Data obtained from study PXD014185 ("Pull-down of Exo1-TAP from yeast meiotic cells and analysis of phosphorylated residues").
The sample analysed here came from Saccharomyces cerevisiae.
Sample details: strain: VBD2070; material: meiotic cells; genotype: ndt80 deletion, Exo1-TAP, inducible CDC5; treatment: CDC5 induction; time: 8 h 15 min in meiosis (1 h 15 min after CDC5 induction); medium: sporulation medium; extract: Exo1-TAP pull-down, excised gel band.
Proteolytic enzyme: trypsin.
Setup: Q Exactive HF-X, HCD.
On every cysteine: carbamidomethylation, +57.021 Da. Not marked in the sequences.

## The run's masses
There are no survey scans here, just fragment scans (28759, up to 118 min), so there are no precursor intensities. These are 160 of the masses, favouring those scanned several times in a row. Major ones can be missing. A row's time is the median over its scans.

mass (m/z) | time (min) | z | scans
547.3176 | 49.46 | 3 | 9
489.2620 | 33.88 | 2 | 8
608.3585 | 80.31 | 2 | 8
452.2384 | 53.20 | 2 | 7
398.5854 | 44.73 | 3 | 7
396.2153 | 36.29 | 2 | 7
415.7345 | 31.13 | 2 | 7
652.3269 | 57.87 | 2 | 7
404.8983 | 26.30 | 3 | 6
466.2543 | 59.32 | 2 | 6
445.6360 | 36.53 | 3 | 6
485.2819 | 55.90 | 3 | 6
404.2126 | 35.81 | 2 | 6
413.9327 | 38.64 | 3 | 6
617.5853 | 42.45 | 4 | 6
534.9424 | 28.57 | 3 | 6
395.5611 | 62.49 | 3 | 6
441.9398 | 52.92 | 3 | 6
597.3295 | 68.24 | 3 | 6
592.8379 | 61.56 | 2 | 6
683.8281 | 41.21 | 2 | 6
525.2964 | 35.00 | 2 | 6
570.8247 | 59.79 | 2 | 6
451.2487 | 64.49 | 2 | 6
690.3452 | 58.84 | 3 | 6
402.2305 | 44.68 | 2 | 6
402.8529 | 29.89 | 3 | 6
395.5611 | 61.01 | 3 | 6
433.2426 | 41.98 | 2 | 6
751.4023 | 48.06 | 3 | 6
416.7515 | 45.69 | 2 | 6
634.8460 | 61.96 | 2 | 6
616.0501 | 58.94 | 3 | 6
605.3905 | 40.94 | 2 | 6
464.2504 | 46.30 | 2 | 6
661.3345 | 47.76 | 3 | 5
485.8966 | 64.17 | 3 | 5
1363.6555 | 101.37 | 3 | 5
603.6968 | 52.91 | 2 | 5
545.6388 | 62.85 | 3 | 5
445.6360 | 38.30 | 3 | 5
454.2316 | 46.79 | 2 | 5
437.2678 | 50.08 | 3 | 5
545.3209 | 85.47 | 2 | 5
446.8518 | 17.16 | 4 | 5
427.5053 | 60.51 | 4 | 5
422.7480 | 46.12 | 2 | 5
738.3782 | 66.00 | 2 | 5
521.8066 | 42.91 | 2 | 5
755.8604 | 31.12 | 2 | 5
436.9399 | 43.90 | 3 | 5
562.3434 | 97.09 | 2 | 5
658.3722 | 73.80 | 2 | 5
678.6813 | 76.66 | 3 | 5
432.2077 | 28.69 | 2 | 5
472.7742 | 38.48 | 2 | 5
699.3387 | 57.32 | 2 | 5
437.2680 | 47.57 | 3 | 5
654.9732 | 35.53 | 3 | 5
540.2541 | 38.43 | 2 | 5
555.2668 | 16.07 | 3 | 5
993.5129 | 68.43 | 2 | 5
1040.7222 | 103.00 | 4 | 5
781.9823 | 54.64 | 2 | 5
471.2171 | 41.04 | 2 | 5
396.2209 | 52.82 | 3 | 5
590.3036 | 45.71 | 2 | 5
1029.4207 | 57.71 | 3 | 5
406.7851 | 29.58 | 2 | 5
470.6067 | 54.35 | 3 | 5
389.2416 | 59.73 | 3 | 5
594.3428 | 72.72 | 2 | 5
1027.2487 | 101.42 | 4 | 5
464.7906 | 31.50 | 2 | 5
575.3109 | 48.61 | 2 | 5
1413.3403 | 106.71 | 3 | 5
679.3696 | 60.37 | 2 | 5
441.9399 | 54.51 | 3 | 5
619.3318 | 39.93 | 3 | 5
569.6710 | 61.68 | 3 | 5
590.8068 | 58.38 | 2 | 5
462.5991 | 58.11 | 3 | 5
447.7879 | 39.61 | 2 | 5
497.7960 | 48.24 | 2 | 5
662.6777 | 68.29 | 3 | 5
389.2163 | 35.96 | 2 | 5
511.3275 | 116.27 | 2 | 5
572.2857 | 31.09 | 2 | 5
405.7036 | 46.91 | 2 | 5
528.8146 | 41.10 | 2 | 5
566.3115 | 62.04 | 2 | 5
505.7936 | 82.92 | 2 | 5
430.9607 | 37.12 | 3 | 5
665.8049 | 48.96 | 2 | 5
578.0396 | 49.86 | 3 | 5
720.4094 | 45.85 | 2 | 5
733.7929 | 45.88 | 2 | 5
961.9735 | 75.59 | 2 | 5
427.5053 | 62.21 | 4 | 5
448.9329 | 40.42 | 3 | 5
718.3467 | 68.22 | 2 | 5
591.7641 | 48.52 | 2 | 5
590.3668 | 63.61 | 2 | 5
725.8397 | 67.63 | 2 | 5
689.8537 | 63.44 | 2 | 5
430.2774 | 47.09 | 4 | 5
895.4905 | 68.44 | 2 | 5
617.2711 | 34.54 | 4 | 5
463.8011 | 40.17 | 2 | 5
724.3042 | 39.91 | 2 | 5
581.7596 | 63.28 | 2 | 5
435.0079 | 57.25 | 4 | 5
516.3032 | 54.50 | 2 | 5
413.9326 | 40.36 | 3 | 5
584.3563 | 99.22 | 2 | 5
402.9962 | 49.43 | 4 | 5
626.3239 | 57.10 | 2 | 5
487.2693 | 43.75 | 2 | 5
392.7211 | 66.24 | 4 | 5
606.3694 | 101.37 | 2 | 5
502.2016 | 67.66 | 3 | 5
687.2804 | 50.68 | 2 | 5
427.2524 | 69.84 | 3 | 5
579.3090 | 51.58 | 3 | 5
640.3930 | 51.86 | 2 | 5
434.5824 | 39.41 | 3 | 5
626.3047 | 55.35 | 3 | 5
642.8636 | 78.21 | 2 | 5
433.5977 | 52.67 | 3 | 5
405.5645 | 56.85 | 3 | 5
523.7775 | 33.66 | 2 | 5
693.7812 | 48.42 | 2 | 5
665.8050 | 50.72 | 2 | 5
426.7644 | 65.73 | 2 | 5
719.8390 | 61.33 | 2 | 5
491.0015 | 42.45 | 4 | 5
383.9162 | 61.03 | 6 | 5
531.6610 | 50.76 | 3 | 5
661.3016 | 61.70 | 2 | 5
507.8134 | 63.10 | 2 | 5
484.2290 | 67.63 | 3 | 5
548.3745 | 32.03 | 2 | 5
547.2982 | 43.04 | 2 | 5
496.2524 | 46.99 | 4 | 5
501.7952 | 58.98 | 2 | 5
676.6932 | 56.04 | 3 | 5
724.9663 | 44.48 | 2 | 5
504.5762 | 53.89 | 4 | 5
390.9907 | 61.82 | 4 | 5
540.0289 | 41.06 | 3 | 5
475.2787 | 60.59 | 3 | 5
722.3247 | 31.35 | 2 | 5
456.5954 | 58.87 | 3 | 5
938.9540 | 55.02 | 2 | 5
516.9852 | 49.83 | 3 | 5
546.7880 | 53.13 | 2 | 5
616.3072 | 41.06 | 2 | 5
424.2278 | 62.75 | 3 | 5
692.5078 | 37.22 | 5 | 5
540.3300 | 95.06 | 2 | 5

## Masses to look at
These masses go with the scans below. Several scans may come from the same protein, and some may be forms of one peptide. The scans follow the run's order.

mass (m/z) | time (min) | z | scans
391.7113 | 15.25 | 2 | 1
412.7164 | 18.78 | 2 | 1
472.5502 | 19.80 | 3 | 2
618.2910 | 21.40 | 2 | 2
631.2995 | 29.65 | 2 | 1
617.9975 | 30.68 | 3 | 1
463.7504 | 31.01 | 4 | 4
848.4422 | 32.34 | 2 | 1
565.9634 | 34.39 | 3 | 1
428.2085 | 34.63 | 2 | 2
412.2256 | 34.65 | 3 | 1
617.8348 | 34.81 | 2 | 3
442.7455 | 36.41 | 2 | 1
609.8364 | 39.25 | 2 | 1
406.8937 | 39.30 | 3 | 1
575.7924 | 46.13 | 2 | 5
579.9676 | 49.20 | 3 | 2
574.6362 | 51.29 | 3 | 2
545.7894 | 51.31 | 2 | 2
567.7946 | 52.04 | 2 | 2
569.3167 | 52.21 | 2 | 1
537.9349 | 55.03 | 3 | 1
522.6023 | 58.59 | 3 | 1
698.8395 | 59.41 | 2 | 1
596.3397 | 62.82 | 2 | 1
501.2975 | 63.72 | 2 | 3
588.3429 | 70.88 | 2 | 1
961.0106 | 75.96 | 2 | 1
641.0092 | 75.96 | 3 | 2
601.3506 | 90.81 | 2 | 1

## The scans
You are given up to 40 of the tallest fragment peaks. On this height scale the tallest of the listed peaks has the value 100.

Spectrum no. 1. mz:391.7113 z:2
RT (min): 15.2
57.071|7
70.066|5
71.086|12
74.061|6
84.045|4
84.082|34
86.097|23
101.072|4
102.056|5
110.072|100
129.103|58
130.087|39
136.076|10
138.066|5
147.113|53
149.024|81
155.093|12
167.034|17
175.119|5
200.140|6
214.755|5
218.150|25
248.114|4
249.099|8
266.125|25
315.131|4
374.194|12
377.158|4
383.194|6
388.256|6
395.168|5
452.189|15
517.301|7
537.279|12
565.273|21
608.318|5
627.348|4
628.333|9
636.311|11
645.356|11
Ranking: {"HQEGLAK": "near certain"}
Fragment annotation: 84.05 imm E-H2O; 84.08 imm K-NH3; 86.10 imm L/I; 101.07 imm Q; 102.06 imm E; 110.07 imm H; 129.10 y1-H2O; 130.09 y1-NH3; 147.11 y1; 200.14 y2-H2O; 218.15 y2; 248.11 b2-H2O; 249.10 b2-NH3; 266.13 b2; 315.13 int QEG; 377.16 b3-H2O; 388.26 y4; 395.17 b3; 452.19 b4; 517.30 y5; 537.28 a5; 565.27 b5; 608.32 a6; 627.35 y6-H2O; 628.33 y6-NH3; 636.31 b6; 645.36 y6

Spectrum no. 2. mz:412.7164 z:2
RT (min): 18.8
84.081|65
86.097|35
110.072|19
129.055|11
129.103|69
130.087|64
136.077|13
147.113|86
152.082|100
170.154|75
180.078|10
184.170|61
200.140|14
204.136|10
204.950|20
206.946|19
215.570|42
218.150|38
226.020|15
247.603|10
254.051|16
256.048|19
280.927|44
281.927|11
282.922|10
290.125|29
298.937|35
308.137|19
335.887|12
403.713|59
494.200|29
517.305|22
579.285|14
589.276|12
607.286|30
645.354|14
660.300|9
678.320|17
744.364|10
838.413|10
Relative to scan 1, the neutral mass is about 42.01 Da heavier. The peaks in common include that scan's y1, y2, y5 and y6. Shifted by that mass: scan 1's b2 to 308.14, b4 to 494.20, b5 to 607.29, b6 to 678.32.
Ranking: {"[+42.0106]-HQEGLAK": "very likely"}
Fragment annotation: 84.08 imm K-NH3; 86.10 imm L/I; 110.07 imm H; 129.10 y1-H2O; 130.09 y1-NH3; 147.11 y1; 152.08 a1; 180.08 b1; 200.14 y2-H2O; 218.15 y2; 247.60 b4^2+; 290.13 b2-H2O; 308.14 b2; 403.71 parent-H2O^2+; 494.20 b4; 517.31 y5; 589.28 b5-H2O; 607.29 b5; 645.35 y6; 660.30 b6-H2O; 678.32 b6

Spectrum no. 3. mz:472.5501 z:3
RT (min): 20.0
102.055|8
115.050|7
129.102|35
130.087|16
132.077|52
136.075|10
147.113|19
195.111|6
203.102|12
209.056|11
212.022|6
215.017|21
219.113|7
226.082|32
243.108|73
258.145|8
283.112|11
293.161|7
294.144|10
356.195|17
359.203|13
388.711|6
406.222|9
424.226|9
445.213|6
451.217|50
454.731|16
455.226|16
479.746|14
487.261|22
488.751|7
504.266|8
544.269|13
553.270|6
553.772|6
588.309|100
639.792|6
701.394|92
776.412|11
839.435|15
Ranking: {"M[+15.9949]YEEASGKEVEK": "near certain"}
Fragment annotation: 102.06 imm E; 129.10 y1-H2O; 130.09 y1-NH3; 136.08 imm Y; 147.11 y1; 258.15 y2-H2O; 283.11 a2; 388.71 y7^2+; 424.23 y8^2+; 451.22 parent-CH4SO^3+; 479.75 y9-H2O^2+; 488.75 y9^2+; 504.27 y4; 544.27 y10-H2O^2+; 553.27 y10^2+; 553.77 y10^2+ 13C; 776.41 y7

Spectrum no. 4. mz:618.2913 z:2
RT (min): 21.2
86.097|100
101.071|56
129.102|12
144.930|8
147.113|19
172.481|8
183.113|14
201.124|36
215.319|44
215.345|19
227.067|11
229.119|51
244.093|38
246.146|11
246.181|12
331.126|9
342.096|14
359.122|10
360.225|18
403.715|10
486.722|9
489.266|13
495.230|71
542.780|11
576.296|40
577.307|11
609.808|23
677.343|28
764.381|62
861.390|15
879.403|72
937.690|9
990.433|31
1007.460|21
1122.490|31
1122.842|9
Ranking: {"LDQDSTSENVK": "near certain"}
Fragment annotation: 86.10 imm L/I; 101.07 imm Q; 129.10 y1-H2O; 147.11 y1; 201.12 a2; 229.12 b2; 244.09 int DQ; 246.18 y2; 331.13 int QDS; 359.12 int DQD; 360.23 y3; 489.27 y4; 495.23 y9-H2O^2+; 576.30 y5; 677.34 y6; 764.38 y7; 861.39 y8-H2O; 879.40 y8; 990.43 y9-NH3; 1007.46 y9; 1122.49 y10

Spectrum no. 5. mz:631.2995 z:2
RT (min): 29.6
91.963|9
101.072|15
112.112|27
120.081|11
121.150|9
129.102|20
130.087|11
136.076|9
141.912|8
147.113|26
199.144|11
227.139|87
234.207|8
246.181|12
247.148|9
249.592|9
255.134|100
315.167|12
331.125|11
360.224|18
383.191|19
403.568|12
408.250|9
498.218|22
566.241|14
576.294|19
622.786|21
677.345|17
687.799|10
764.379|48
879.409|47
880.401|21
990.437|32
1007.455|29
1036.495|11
Relative to scan 4, the neutral mass is about 26.02 Da heavier. Shared peaks include scan 4's y1, y2, y3, y5, y6, y7, y8 and y9. Moved by the same mass: that scan's b2 to 255.13.
Ranking: {"[+26.0157]-LDQDSTSENVK": "very likely"}
Fragment annotation: 101.07 imm Q; 112.11 a1; 129.10 y1-H2O; 130.09 y1-NH3; 147.11 y1; 227.14 a2; 246.18 y2; 255.13 b2; 331.13 int QDS; 360.22 y3; 383.19 b3; 498.22 b4; 576.29 y5; 622.79 parent-NH3^2+; 677.35 y6; 764.38 y7; 879.41 y8; 990.44 y9-NH3; 1007.46 y9

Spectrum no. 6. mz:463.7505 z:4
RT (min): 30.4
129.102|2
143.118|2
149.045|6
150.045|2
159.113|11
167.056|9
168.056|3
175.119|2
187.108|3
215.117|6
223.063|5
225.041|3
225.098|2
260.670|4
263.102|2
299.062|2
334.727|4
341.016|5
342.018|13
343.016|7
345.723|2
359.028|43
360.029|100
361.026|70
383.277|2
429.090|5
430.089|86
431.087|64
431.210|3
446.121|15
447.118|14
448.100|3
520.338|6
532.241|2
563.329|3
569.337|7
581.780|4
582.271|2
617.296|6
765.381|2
Ranking: {"RLLHVAVSDSNDDVRR": "very likely"}
Fragment annotation: 175.12 y1; 260.67 b4^2+; 345.72 b6^2+; 383.28 b3; 431.21 y7^2+; 520.34 b4; 532.24 y9^2+; 581.78 y10^2+; 617.30 y11^2+

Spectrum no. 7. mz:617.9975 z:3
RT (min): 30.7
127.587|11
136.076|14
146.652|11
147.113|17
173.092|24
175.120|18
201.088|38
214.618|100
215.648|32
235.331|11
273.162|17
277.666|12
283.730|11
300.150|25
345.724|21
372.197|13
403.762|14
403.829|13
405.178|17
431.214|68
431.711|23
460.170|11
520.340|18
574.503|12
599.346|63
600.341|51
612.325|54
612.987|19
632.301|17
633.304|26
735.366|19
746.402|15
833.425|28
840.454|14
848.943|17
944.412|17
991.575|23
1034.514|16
The same neutral mass as scan 6, at another charge and at about the same time. Shared peaks include scan 6's b4, b6^2+, y1 and y7^2+.
Ranking: {"RLLHVAVSDSNDDVRR": "very likely"}
Fragment annotation: 175.12 y1; 215.65 y3^2+; 273.16 y4^2+; 345.72 b6^2+; 431.21 y7^2+; 520.34 b4; 612.33 parent-NH3^3+; 735.37 y13^2+; 991.58 b9

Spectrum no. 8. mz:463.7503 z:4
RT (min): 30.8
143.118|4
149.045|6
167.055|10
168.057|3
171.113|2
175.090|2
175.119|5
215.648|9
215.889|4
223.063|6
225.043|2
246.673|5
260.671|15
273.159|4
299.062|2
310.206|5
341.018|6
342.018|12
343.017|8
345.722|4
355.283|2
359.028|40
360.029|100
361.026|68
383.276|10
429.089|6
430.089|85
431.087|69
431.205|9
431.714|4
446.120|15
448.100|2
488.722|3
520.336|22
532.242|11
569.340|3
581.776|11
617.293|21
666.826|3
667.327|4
Same precursor as scan 6 and at about the same time. The peaks in common include that scan's b3, b4, b4^2+, b6^2+, y1, y9^2+, y10^2+ and y11^2+.
Ranking: {"RLLHVAVSDSNDDVRR": "near certain"}
Fragment annotation: 175.12 y1; 215.65 y3^2+; 260.67 b4^2+; 273.16 y4^2+; 310.21 b5^2+; 345.72 b6^2+; 355.28 a3; 383.28 b3; 488.72 y8^2+; 520.34 b4; 532.24 y9^2+; 581.78 y10^2+; 617.29 y11^2+; 666.83 y12^2+; 667.33 y12^2+ 13C

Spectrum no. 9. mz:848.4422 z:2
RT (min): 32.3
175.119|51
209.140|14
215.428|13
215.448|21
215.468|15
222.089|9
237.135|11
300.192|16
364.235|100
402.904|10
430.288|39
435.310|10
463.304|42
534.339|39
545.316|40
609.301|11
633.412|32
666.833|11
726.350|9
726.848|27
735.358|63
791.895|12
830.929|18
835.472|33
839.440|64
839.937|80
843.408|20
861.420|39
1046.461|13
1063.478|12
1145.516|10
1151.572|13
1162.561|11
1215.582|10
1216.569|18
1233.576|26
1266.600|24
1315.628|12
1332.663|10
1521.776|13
Compared with scan 7, the neutral mass is about 156.10 Da lighter. The peaks in common include scan 7's y1 and y13^2+. Moved by the same mass: scan 7's b4 to 364.24 (b3 here), b9 to 835.47 (b8 here).
Ranking: {"LLHVAVSDSNDDVRR": "near certain"}
Fragment annotation: 175.12 y1; 209.14 int HV-CO; 237.14 int HV; 364.24 b3; 430.29 y3; 435.31 a4; 463.30 b4; 534.34 b5; 545.32 y4; 633.41 b6; 666.83 y12^2+; 726.35 y13-H2O^2+; 726.85 y13-NH3^2+; 735.36 y13^2+; 791.90 y14^2+; 835.47 b8; 839.44 parent-H2O^2+; 839.94 parent-NH3^2+; 843.41 y7-H2O; 861.42 y7; 1046.46 y9-NH3; 1063.48 y9; 1145.52 y10-NH3; 1151.57 b11; 1162.56 y10; 1215.58 y11-H2O; 1216.57 y11-NH3; 1233.58 y11; 1266.60 b12; 1315.63 y12-NH3; 1332.66 y12; 1521.78 b14

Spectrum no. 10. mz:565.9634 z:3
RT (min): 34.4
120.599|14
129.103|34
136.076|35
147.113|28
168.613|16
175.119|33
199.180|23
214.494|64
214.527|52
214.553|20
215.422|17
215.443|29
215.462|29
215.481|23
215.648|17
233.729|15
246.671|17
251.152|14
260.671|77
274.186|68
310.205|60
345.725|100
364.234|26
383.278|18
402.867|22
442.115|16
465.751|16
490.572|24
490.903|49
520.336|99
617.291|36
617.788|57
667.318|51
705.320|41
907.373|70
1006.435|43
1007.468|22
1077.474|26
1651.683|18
Relative to scan 7, this peptide measures about 156.10 Da lighter. The peaks in common include that scan's b4, b6^2+ and y1.
Ranking: {"RLLHVAVSDSNDDVR": "near certain"}
Fragment annotation: 175.12 y1; 251.15 int LH; 260.67 b4^2+; 274.19 y2; 310.21 b5^2+; 345.73 b6^2+; 364.23 int LLH; 383.28 b3; 520.34 b4; 705.32 y6; 907.37 y8; 1006.44 y9; 1077.47 y10

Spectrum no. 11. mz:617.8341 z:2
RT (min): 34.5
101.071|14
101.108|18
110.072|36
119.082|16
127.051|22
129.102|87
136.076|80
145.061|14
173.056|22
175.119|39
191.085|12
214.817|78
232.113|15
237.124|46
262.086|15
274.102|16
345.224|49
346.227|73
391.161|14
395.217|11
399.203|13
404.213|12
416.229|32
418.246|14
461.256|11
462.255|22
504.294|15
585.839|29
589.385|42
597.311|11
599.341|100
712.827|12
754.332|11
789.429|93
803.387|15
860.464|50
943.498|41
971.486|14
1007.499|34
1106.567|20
Ranking: {"KVM[+15.9949]APYLPGSR": "near certain"}
Fragment annotation: 101.11 a1; 136.08 imm Y; 175.12 y1; 395.22 y7^2+; 399.20 y4-NH3; 416.23 y4; 585.84 parent-CH4SO^2+; 789.43 y7; 860.46 y8; 943.50 y9-CH4SO; 1007.50 y9; 1106.57 y10

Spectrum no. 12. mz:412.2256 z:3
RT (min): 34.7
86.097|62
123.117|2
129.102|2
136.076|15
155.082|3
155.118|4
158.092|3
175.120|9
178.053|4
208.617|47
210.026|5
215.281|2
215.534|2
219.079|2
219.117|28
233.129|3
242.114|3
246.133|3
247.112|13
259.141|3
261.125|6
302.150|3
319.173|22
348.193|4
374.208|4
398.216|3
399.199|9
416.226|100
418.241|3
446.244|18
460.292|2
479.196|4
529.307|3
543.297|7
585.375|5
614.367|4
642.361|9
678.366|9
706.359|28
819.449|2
Ranking: {"KVM[+15.9949]APYLPGSR": "near certain"}
Fragment annotation: 86.10 imm L/I; 136.08 imm Y; 155.08 int PG; 158.09 y1-NH3; 175.12 y1; 208.62 y4^2+; 219.08 int M[+15.9949]A; 219.12 int VM[+15.9949]-CO; 233.13 int PY-CO; 242.11 int PGS; 247.11 int VM[+15.9949]; 261.13 int PY; 302.15 y3-NH3; 319.17 y3; 374.21 int PYL; 398.22 y4-H2O; 399.20 y4-NH3; 416.23 y4; 446.24 b4; 479.20 int M[+15.9949]APY; 529.31 y5; 543.30 b5; 642.36 b6-CH4SO; 678.37 a6; 706.36 b6; 819.45 b7

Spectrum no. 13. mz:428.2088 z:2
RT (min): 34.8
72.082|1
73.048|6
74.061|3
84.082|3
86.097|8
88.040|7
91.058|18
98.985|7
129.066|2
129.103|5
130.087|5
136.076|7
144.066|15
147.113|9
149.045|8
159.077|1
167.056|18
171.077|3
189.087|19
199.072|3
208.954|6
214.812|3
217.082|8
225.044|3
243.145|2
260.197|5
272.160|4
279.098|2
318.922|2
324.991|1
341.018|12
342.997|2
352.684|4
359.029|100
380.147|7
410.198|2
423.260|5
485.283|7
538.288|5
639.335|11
Ranking: {"DTTDYLK": "very likely"}
Fragment annotation: 74.06 imm T; 84.08 imm K-NH3; 86.10 imm L/I; 88.04 a1; 129.10 y1-H2O; 130.09 y1-NH3; 136.08 imm Y; 147.11 y1; 189.09 a2; 199.07 b2-H2O; 217.08 b2; 260.20 y2; 380.15 int TDY; 423.26 y3; 538.29 y4; 639.34 y5

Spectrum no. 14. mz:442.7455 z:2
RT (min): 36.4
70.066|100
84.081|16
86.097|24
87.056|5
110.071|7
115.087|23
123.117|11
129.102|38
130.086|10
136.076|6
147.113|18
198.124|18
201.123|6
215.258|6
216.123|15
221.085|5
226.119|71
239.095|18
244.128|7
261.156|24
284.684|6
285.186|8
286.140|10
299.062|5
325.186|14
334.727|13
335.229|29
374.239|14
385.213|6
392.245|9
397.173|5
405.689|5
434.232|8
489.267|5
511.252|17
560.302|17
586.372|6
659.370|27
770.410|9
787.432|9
Ranking: {"PQVADINK": "near certain"}
Fragment annotation: 70.07 imm P; 84.08 imm K-NH3; 86.10 imm L/I; 87.06 imm N; 129.10 y1-H2O; 130.09 y1-NH3; 147.11 y1; 198.12 a2; 226.12 b2; 244.13 y2-NH3; 261.16 y2; 286.14 int VAD; 325.19 b3; 374.24 y3; 385.21 y7-H2O^2+; 434.23 parent-NH3^2+; 489.27 y4; 511.25 b5; 560.30 y5; 659.37 y6; 770.41 y7-NH3; 787.43 y7

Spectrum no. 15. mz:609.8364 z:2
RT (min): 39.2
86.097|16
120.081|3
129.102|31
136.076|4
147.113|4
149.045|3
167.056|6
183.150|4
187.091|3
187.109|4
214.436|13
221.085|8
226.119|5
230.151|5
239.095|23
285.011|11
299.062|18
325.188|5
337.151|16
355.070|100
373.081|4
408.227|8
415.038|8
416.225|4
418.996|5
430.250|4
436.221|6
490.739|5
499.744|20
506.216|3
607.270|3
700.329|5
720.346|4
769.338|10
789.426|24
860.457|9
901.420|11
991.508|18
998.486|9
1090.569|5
Compared with scan 11, this peptide measures about 16.00 Da lighter. Shared peaks include that scan's y4, y7 and y8. Shifted by that mass: scan 11's y9 to 991.51, y10 to 1090.57.
Ranking: {"KVMAPYLPGSR": "near certain"}
Fragment annotation: 86.10 imm L/I; 136.08 imm Y; 416.23 y4; 430.25 b4; 789.43 y7; 860.46 y8; 991.51 y9; 1090.57 y10

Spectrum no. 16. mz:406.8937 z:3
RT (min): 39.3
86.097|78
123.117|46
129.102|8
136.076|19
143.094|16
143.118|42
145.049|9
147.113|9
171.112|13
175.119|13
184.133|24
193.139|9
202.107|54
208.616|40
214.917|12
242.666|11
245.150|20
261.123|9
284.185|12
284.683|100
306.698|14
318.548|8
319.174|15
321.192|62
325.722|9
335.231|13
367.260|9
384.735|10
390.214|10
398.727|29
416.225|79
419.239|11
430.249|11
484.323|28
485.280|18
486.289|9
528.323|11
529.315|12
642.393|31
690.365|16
Against scan 12, this peptide measures about 16.00 Da lighter. The peaks in common include that scan's y1, y3, y4, y4^2+ and y5. Shifted by that mass: scan 12's b4 to 430.25, b6 to 690.37.
Ranking: {"KVMAPYLPGSR": "near certain"}
Fragment annotation: 86.10 imm L/I; 136.08 imm Y; 175.12 y1; 208.62 y4^2+; 319.17 y3; 416.23 y4; 430.25 b4; 529.32 y5; 690.37 b6

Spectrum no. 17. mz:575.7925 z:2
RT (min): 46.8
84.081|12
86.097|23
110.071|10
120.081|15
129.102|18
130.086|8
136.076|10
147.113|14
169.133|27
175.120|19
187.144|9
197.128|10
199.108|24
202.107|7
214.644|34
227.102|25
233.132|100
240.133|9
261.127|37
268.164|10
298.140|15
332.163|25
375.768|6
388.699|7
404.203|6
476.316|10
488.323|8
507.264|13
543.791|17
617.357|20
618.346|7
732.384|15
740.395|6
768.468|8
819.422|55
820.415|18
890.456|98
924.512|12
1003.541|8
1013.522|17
Ranking: {"M[+15.9949]LASDESLLR": "near certain"}
Fragment annotation: 86.10 imm L/I; 175.12 y1; 197.13 b2-CH4SO; 233.13 a2; 261.13 b2; 268.16 b3-CH4SO; 332.16 b3; 488.32 y4; 543.79 parent-CH4SO^2+; 617.36 y5; 732.38 y6; 819.42 y7; 890.46 y8; 1003.54 y9

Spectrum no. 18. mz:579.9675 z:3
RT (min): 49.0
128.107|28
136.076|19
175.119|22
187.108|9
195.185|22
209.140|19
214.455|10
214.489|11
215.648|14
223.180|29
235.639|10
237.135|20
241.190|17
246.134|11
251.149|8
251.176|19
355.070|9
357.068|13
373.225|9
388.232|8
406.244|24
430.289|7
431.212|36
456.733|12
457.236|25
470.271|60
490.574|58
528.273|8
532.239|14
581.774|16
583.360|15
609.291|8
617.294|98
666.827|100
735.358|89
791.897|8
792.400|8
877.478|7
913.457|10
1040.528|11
Relative to scan 9, the neutral mass is about 42.01 Da heavier. The peaks in common include that scan's y1, y3, y12^2+, y13^2+ and y14^2+. Moved by the same mass: that scan's b3 to 406.24, b8 to 877.48.
Ranking: {"[+42.0106]-LLHVAVSDSNDDVRR": "likely"}
Fragment annotation: 128.11 a1; 175.12 y1; 187.11 int VS; 209.14 int HV-CO; 215.65 y3^2+; 237.14 int HV; 241.19 a2; 251.15 int LH; 251.18 b2-H2O; 388.23 b3-H2O; 406.24 b3; 430.29 y3; 431.21 y7^2+; 490.57 y13^3+; 532.24 y9^2+; 581.77 y10^2+; 617.29 y11^2+; 666.83 y12^2+; 735.36 y13^2+; 791.90 y14^2+; 792.40 y14^2+ 13C; 877.48 b8

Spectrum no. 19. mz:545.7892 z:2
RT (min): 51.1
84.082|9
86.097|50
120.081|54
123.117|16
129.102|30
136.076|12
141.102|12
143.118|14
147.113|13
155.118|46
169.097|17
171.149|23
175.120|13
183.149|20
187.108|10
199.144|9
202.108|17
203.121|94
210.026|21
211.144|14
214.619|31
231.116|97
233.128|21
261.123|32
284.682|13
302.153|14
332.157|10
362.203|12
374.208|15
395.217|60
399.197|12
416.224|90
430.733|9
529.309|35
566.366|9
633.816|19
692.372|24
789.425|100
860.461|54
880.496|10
Relative to scan 15, this peptide measures about 128.09 Da lighter. Shared peaks include scan 15's y4, y7 and y8. Shifted by that mass: that scan's b4 to 302.15 (b3 here).
Ranking: {"VMAPYLPGSR": "near certain"}
Fragment annotation: 86.10 imm L/I; 136.08 imm Y; 141.10 int AP-CO; 169.10 int AP; 175.12 y1; 183.15 int LP-CO; 203.12 a2; 211.14 int LP; 231.12 b2; 233.13 int PY-CO; 261.12 int PY; 302.15 b3; 374.21 int PYL; 395.22 y7^2+; 399.20 y4-NH3; 416.22 y4; 430.73 y8^2+; 529.31 y5; 692.37 y6; 789.43 y7; 860.46 y8

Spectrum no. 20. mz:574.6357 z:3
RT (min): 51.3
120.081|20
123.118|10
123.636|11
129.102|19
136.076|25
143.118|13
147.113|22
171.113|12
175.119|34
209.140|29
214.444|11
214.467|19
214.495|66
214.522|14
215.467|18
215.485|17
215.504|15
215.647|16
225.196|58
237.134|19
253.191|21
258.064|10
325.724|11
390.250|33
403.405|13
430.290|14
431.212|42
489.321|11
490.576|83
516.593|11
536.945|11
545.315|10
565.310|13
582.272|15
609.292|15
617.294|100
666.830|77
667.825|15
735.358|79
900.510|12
Compared with scan 9, this peptide measures about 26.02 Da heavier. The peaks in common include scan 9's y1, y3, y4, y12^2+ and y13^2+. Shifted by that mass: scan 9's b3 to 390.25, b4 to 489.32.
Ranking: {"[+26.0157]-LLHVAVSDSNDDVRR": "very likely"}
Fragment annotation: 143.12 int VA-CO; 171.11 int VA; 175.12 y1; 209.14 int HV-CO; 215.65 y3^2+; 225.20 a2; 237.13 int HV; 253.19 b2; 390.25 b3; 430.29 y3; 431.21 y7^2+; 489.32 b4; 490.58 y13^3+; 545.32 y4; 617.29 y11^2+; 666.83 y12^2+; 735.36 y13^2+

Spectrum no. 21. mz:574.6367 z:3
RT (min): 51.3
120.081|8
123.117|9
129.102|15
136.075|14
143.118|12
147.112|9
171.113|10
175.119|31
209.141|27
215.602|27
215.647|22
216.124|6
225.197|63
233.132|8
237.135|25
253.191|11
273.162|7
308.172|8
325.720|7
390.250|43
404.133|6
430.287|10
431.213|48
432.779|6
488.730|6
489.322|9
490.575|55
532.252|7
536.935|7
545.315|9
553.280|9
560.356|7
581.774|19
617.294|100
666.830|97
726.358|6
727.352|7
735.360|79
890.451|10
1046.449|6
The same precursor as scan 20 and at about the same time. The peaks in common include that scan's y3, y3^2+, y4, y7^2+, y11^2+, y12^2+, y13^2+ and y13^3+.
Ranking: {"[+26.0157]-LLHVAVSDSNDDVRR": "very likely"}
Fragment annotation: 143.12 int VA-CO; 171.11 int VA; 175.12 y1; 209.14 int HV-CO; 215.65 y3^2+; 225.20 a2; 237.14 int HV; 253.19 b2; 273.16 y4^2+; 308.17 int HVA; 390.25 b3; 430.29 y3; 431.21 y7^2+; 488.73 y8^2+; 489.32 b4; 490.58 y13^3+; 532.25 y9^2+; 545.32 y4; 560.36 b5; 581.77 y10^2+; 617.29 y11^2+; 666.83 y12^2+; 726.36 y13-H2O^2+; 735.36 y13^2+; 1046.45 y9-NH3

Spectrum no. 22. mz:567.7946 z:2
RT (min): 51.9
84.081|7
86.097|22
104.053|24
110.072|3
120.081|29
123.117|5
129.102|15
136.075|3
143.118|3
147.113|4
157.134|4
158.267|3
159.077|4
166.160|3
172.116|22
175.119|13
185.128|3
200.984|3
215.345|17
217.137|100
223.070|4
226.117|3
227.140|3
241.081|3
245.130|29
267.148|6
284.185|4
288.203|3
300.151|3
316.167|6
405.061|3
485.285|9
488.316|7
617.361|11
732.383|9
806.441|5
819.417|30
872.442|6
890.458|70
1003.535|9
Relative to scan 17, the neutral mass is about 16.00 Da lighter. Shared peaks include that scan's y1, y4, y5, y6, y7, y8 and y9. Shifted by that mass: that scan's b2 to 245.13, b3 to 316.17.
Ranking: {"MLASDESLLR": "near certain"}
Fragment annotation: 86.10 imm L/I; 104.05 imm M; 157.13 int LA-CO; 159.08 int AS; 175.12 y1; 185.13 int LA; 217.14 a2; 245.13 b2; 288.20 y2; 316.17 b3; 488.32 y4; 617.36 y5; 732.38 y6; 819.42 y7; 872.44 y8-H2O; 890.46 y8; 1003.54 y9

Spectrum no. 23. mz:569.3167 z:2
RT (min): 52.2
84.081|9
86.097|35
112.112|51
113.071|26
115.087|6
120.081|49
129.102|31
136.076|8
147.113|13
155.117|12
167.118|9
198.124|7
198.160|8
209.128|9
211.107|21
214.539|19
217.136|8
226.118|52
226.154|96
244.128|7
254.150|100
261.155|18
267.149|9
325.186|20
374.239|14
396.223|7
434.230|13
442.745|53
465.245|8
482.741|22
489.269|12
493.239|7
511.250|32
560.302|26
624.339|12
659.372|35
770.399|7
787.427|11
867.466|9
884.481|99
Relative to scan 14, the neutral mass is about 253.14 Da heavier. Recurring here: scan 14's y1, y2, y3, y4, y5, y6 and y7.
Ranking: {"[+26.0157]-LNPQVADINK": "very likely"}
Fragment annotation: 84.08 imm K-NH3; 86.10 imm L/I; 112.11 a1; 129.10 y1-H2O; 147.11 y1; 198.12 int PQ-CO; 226.12 int PQ; 226.15 a2; 244.13 y2-NH3; 254.15 b2; 261.16 y2; 325.19 int PQV; 374.24 y3; 396.22 int PQVA; 434.23 y8-NH3^2+; 442.75 y8^2+; 489.27 y4; 511.25 int PQVAD; 560.30 y5; 624.34 int PQVADI; 659.37 y6; 770.40 y7-NH3; 787.43 y7; 884.48 y8

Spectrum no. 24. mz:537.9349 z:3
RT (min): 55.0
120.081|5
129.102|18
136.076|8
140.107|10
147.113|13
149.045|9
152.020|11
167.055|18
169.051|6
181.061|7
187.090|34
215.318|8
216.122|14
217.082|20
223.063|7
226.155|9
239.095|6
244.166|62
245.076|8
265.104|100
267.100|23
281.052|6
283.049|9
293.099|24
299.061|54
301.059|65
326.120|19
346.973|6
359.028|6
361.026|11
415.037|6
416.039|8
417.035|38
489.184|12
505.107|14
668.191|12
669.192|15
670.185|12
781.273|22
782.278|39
Ranking: {"DEQFYTKDIIDPK": "very likely"}
Fragment annotation: 120.08 imm F; 129.10 y1-H2O; 136.08 imm Y; 147.11 y1; 217.08 a2; 226.16 y2-H2O; 244.17 y2; 245.08 b2

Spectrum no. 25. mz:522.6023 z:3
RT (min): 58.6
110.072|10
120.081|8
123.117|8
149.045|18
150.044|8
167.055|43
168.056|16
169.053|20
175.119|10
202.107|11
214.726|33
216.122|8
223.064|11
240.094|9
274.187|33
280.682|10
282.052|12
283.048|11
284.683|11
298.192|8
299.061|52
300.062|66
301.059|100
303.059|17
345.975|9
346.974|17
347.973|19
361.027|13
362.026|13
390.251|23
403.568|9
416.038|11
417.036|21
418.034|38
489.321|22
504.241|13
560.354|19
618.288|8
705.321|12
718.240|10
Relative to scan 20, this peptide measures about 156.10 Da lighter. Shared peaks include that scan's b3, b4 and y1. Shifted by that mass: that scan's y3 to 274.19 (y2 here).
Ranking: {"[+26.0157]-LLHVAVSDSNDDVR": "very likely"}
Fragment annotation: 110.07 imm H; 175.12 y1; 274.19 y2; 280.68 b5^2+; 390.25 b3; 489.32 b4; 504.24 y4; 560.35 b5; 618.29 y5; 705.32 y6

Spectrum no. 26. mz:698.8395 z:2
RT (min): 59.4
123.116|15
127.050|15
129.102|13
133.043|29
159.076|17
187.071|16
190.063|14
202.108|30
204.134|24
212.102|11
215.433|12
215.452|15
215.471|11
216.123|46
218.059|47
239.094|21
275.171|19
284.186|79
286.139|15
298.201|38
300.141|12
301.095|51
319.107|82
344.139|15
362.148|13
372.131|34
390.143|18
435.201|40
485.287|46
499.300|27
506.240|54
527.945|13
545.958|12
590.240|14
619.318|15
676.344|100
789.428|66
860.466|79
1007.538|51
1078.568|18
Ranking: {"CGTAFALGIACAGK": "near certain"}
Fragment annotation: 129.10 y1-H2O; 133.04 a1; 159.08 int GT; 190.06 a2; 204.13 y2; 218.06 b2; 275.17 y3; 301.10 b3-H2O; 319.11 b3; 362.15 a4; 372.13 b4-H2O; 390.14 b4; 435.20 y4; 506.24 y5; 590.24 b6-H2O; 619.32 y6; 676.34 y7; 789.43 y8; 860.47 y9; 1007.54 y10; 1078.57 y11

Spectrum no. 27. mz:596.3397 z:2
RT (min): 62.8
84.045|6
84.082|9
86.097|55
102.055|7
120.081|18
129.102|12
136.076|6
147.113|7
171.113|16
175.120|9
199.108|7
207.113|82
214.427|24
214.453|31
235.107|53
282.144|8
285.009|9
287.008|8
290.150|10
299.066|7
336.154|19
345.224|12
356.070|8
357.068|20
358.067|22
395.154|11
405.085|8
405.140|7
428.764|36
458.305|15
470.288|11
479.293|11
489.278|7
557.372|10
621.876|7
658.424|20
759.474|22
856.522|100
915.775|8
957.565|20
Ranking: {"SFTPTTVIGIR": "near certain"}
Fragment annotation: 86.10 imm L/I; 120.08 imm F; 171.11 int IG; 175.12 y1; 199.11 int TP; 207.11 a2; 235.11 b2; 336.15 b3; 345.22 y3; 428.76 y8^2+; 458.31 y4; 470.29 y9-H2O^2+; 479.29 y9^2+; 557.37 y5; 658.42 y6; 759.47 y7; 856.52 y8; 957.57 y9

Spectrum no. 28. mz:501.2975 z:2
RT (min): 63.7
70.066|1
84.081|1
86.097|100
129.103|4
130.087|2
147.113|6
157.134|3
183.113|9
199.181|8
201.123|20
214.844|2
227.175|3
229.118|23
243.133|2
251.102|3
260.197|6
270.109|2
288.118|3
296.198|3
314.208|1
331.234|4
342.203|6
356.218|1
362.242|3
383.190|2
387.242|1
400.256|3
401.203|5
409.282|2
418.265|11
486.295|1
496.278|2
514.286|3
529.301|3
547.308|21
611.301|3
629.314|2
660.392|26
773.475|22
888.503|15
Ranking: {"LDIIESALK": "near certain"}
Fragment annotation: 84.08 imm K-NH3; 86.10 imm L/I; 129.10 y1-H2O; 130.09 y1-NH3; 147.11 y1; 199.18 int II-CO; 201.12 a2; 227.18 int II; 229.12 b2; 243.13 int IE; 260.20 y2; 270.11 int ESA-H2O; 288.12 int ESA; 314.21 a3; 331.23 y3; 342.20 b3; 356.22 int IIE; 387.24 y7^2+; 400.26 y4-H2O; 401.20 int IESA; 418.27 y4; 529.30 y5-H2O; 547.31 y5; 660.39 y6; 773.48 y7; 888.50 y8

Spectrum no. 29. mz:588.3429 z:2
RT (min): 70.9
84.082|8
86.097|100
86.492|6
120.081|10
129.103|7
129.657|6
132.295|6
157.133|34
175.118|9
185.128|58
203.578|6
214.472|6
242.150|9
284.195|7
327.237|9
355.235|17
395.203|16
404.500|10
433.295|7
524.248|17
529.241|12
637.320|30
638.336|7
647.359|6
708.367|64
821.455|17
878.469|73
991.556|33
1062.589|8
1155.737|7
Ranking: {"LALGIALEGYR": "near certain"}
Fragment annotation: 86.10 imm L/I; 157.13 a2; 175.12 y1; 185.13 b2; 242.15 int ALG; 284.20 int LGI; 327.24 a4; 355.24 b4; 395.20 y3; 524.25 y4; 637.32 y5; 708.37 y6; 821.46 y7; 878.47 y8; 991.56 y9; 1062.59 y10

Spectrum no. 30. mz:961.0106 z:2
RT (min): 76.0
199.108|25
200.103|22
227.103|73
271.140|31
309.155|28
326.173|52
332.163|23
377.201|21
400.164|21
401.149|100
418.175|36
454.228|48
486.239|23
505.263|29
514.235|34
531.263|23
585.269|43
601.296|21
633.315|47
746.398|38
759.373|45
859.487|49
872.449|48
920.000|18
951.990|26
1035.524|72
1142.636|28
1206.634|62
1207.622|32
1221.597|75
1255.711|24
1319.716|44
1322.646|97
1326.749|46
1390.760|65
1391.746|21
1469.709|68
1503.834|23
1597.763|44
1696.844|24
Ranking: {"QAAM[+15.9949]IALSM[+15.9949]ILIQQTEK": "near certain"}
Fragment annotation: 200.10 b2; 271.14 b3; 332.16 int AM[+15.9949]I; 377.20 y3; 400.16 b4-H2O; 401.15 b4-NH3; 418.18 b4; 505.26 y4; 514.24 b5-NH3; 531.26 b5; 585.27 b6-NH3; 633.32 y5; 746.40 y6; 859.49 y7; 951.99 parent-H2O^2+; 1142.64 y10-CH4SO; 1206.63 y10; 1319.72 y11; 1390.76 y12; 1503.83 y13

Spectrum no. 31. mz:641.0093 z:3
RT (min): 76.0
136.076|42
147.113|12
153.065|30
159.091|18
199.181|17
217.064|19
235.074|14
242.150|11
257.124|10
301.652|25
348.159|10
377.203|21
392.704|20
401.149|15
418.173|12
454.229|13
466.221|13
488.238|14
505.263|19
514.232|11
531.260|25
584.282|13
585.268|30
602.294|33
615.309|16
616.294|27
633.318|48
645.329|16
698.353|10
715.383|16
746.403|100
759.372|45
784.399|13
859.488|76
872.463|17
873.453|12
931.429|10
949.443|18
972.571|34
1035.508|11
The same neutral mass as scan 30, at another charge and at about the same time. Recurring here: that scan's b4, b5, y3, y4, y5, y6 and y7.
Ranking: {"QAAM[+15.9949]IALSM[+15.9949]ILIQQTEK": "near certain"}
Fragment annotation: 147.11 y1; 217.06 int SM[+15.9949]-H2O; 235.07 int SM[+15.9949]; 242.15 int IQ; 257.12 int QQ; 348.16 int LSM[+15.9949]; 377.20 y3; 401.15 b4-NH3; 418.17 b4; 488.24 y4-NH3; 505.26 y4; 514.23 b5-NH3; 531.26 b5; 584.28 b6-H2O; 585.27 b6-NH3; 602.29 b6; 615.31 y5-H2O; 616.29 y5-NH3; 633.32 y5; 698.35 b7-NH3; 715.38 b7; 746.40 y6; 784.40 b8-H2O; 859.49 y7; 931.43 b9-H2O; 949.44 b9; 972.57 y8

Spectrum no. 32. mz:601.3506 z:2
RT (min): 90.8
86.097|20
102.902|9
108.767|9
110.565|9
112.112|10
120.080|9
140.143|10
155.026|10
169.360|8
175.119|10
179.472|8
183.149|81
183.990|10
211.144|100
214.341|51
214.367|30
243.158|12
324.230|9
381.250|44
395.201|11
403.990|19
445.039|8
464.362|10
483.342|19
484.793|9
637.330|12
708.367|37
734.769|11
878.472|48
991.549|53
Against scan 29, the neutral mass is about 26.02 Da heavier. The peaks in common include that scan's y1, y3, y5, y6, y8 and y9. Moved by the same mass: scan 29's b2 to 211.14, b4 to 381.25.
Ranking: {"[+26.0157]-LALGIALEGYR": "very likely"}
Fragment annotation: 86.10 imm L/I; 112.11 a1; 175.12 y1; 183.15 a2; 211.14 b2; 324.23 b3; 381.25 b4; 395.20 y3; 637.33 y5; 708.37 y6; 878.47 y8; 991.55 y9

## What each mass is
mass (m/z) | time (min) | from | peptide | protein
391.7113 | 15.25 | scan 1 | HQEGLAK | RPN2
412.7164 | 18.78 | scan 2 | [+42.0106]-HQEGLAK | RPN2
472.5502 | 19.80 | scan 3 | M[+15.9949]YEEASGKEVEK | RPN2
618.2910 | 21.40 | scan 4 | LDQDSTSENVK | RPN2
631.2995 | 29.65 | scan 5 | [+26.0157]-LDQDSTSENVK | RPN2
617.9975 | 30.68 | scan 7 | RLLHVAVSDSNDDVRR | RPN2
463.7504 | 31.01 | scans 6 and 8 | RLLHVAVSDSNDDVRR | RPN2
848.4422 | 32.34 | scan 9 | LLHVAVSDSNDDVRR | RPN2
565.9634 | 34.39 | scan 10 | RLLHVAVSDSNDDVR | RPN2
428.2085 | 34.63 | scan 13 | DTTDYLK | RPN2
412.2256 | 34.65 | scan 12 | KVM[+15.9949]APYLPGSR | RPN2
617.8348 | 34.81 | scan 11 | KVM[+15.9949]APYLPGSR | RPN2
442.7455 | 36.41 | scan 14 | PQVADINK | RPN2
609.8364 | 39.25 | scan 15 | KVMAPYLPGSR | RPN2
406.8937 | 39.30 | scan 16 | KVMAPYLPGSR | RPN2
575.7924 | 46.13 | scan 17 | M[+15.9949]LASDESLLR | RPN2
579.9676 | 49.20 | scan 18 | [+42.0106]-LLHVAVSDSNDDVRR (uncertain) | RPN2, if the peptide is right
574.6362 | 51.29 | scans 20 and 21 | [+26.0157]-LLHVAVSDSNDDVRR | RPN2
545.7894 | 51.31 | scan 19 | VMAPYLPGSR | RPN2
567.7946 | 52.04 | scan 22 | MLASDESLLR | RPN2
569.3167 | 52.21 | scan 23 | [+26.0157]-LNPQVADINK | RPN2
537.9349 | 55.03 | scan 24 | DEQFYTKDIIDPK | RPN2
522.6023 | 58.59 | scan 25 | [+26.0157]-LLHVAVSDSNDDVR | RPN2
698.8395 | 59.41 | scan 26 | CGTAFALGIACAGK | RPN2
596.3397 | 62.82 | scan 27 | SFTPTTVIGIR | RPN2
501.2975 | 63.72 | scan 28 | LDIIESALK | RPN2
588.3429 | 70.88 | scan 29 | LALGIALEGYR | RPN2
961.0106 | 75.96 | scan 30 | QAAM[+15.9949]IALSM[+15.9949]ILIQQTEK | RPN2
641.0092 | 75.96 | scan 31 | QAAM[+15.9949]IALSM[+15.9949]ILIQQTEK | RPN2
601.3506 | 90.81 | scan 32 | [+26.0157]-LALGIALEGYR | RPN2

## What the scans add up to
- Scans 1, 2, 3, 4, 5, 6, 7, 8, 9, 10, 11, 12, 13, 14, 15, 16, 17, 19, 20, 21, 22, 23, 24, 25, 26, 27, 28, 29, 30, 31 and 32: 19 peptides of 26S proteasome regulatory subunit RPN2 (RPN2, P32565). These scans cover residues 120-132, 152-171, 174-184, 384-394, 418-424, 539-548, 570-585, 619-632, 654-680, 690-696, 752-762 and 787-798 of its 945 residues. Scan 18 may belong here too.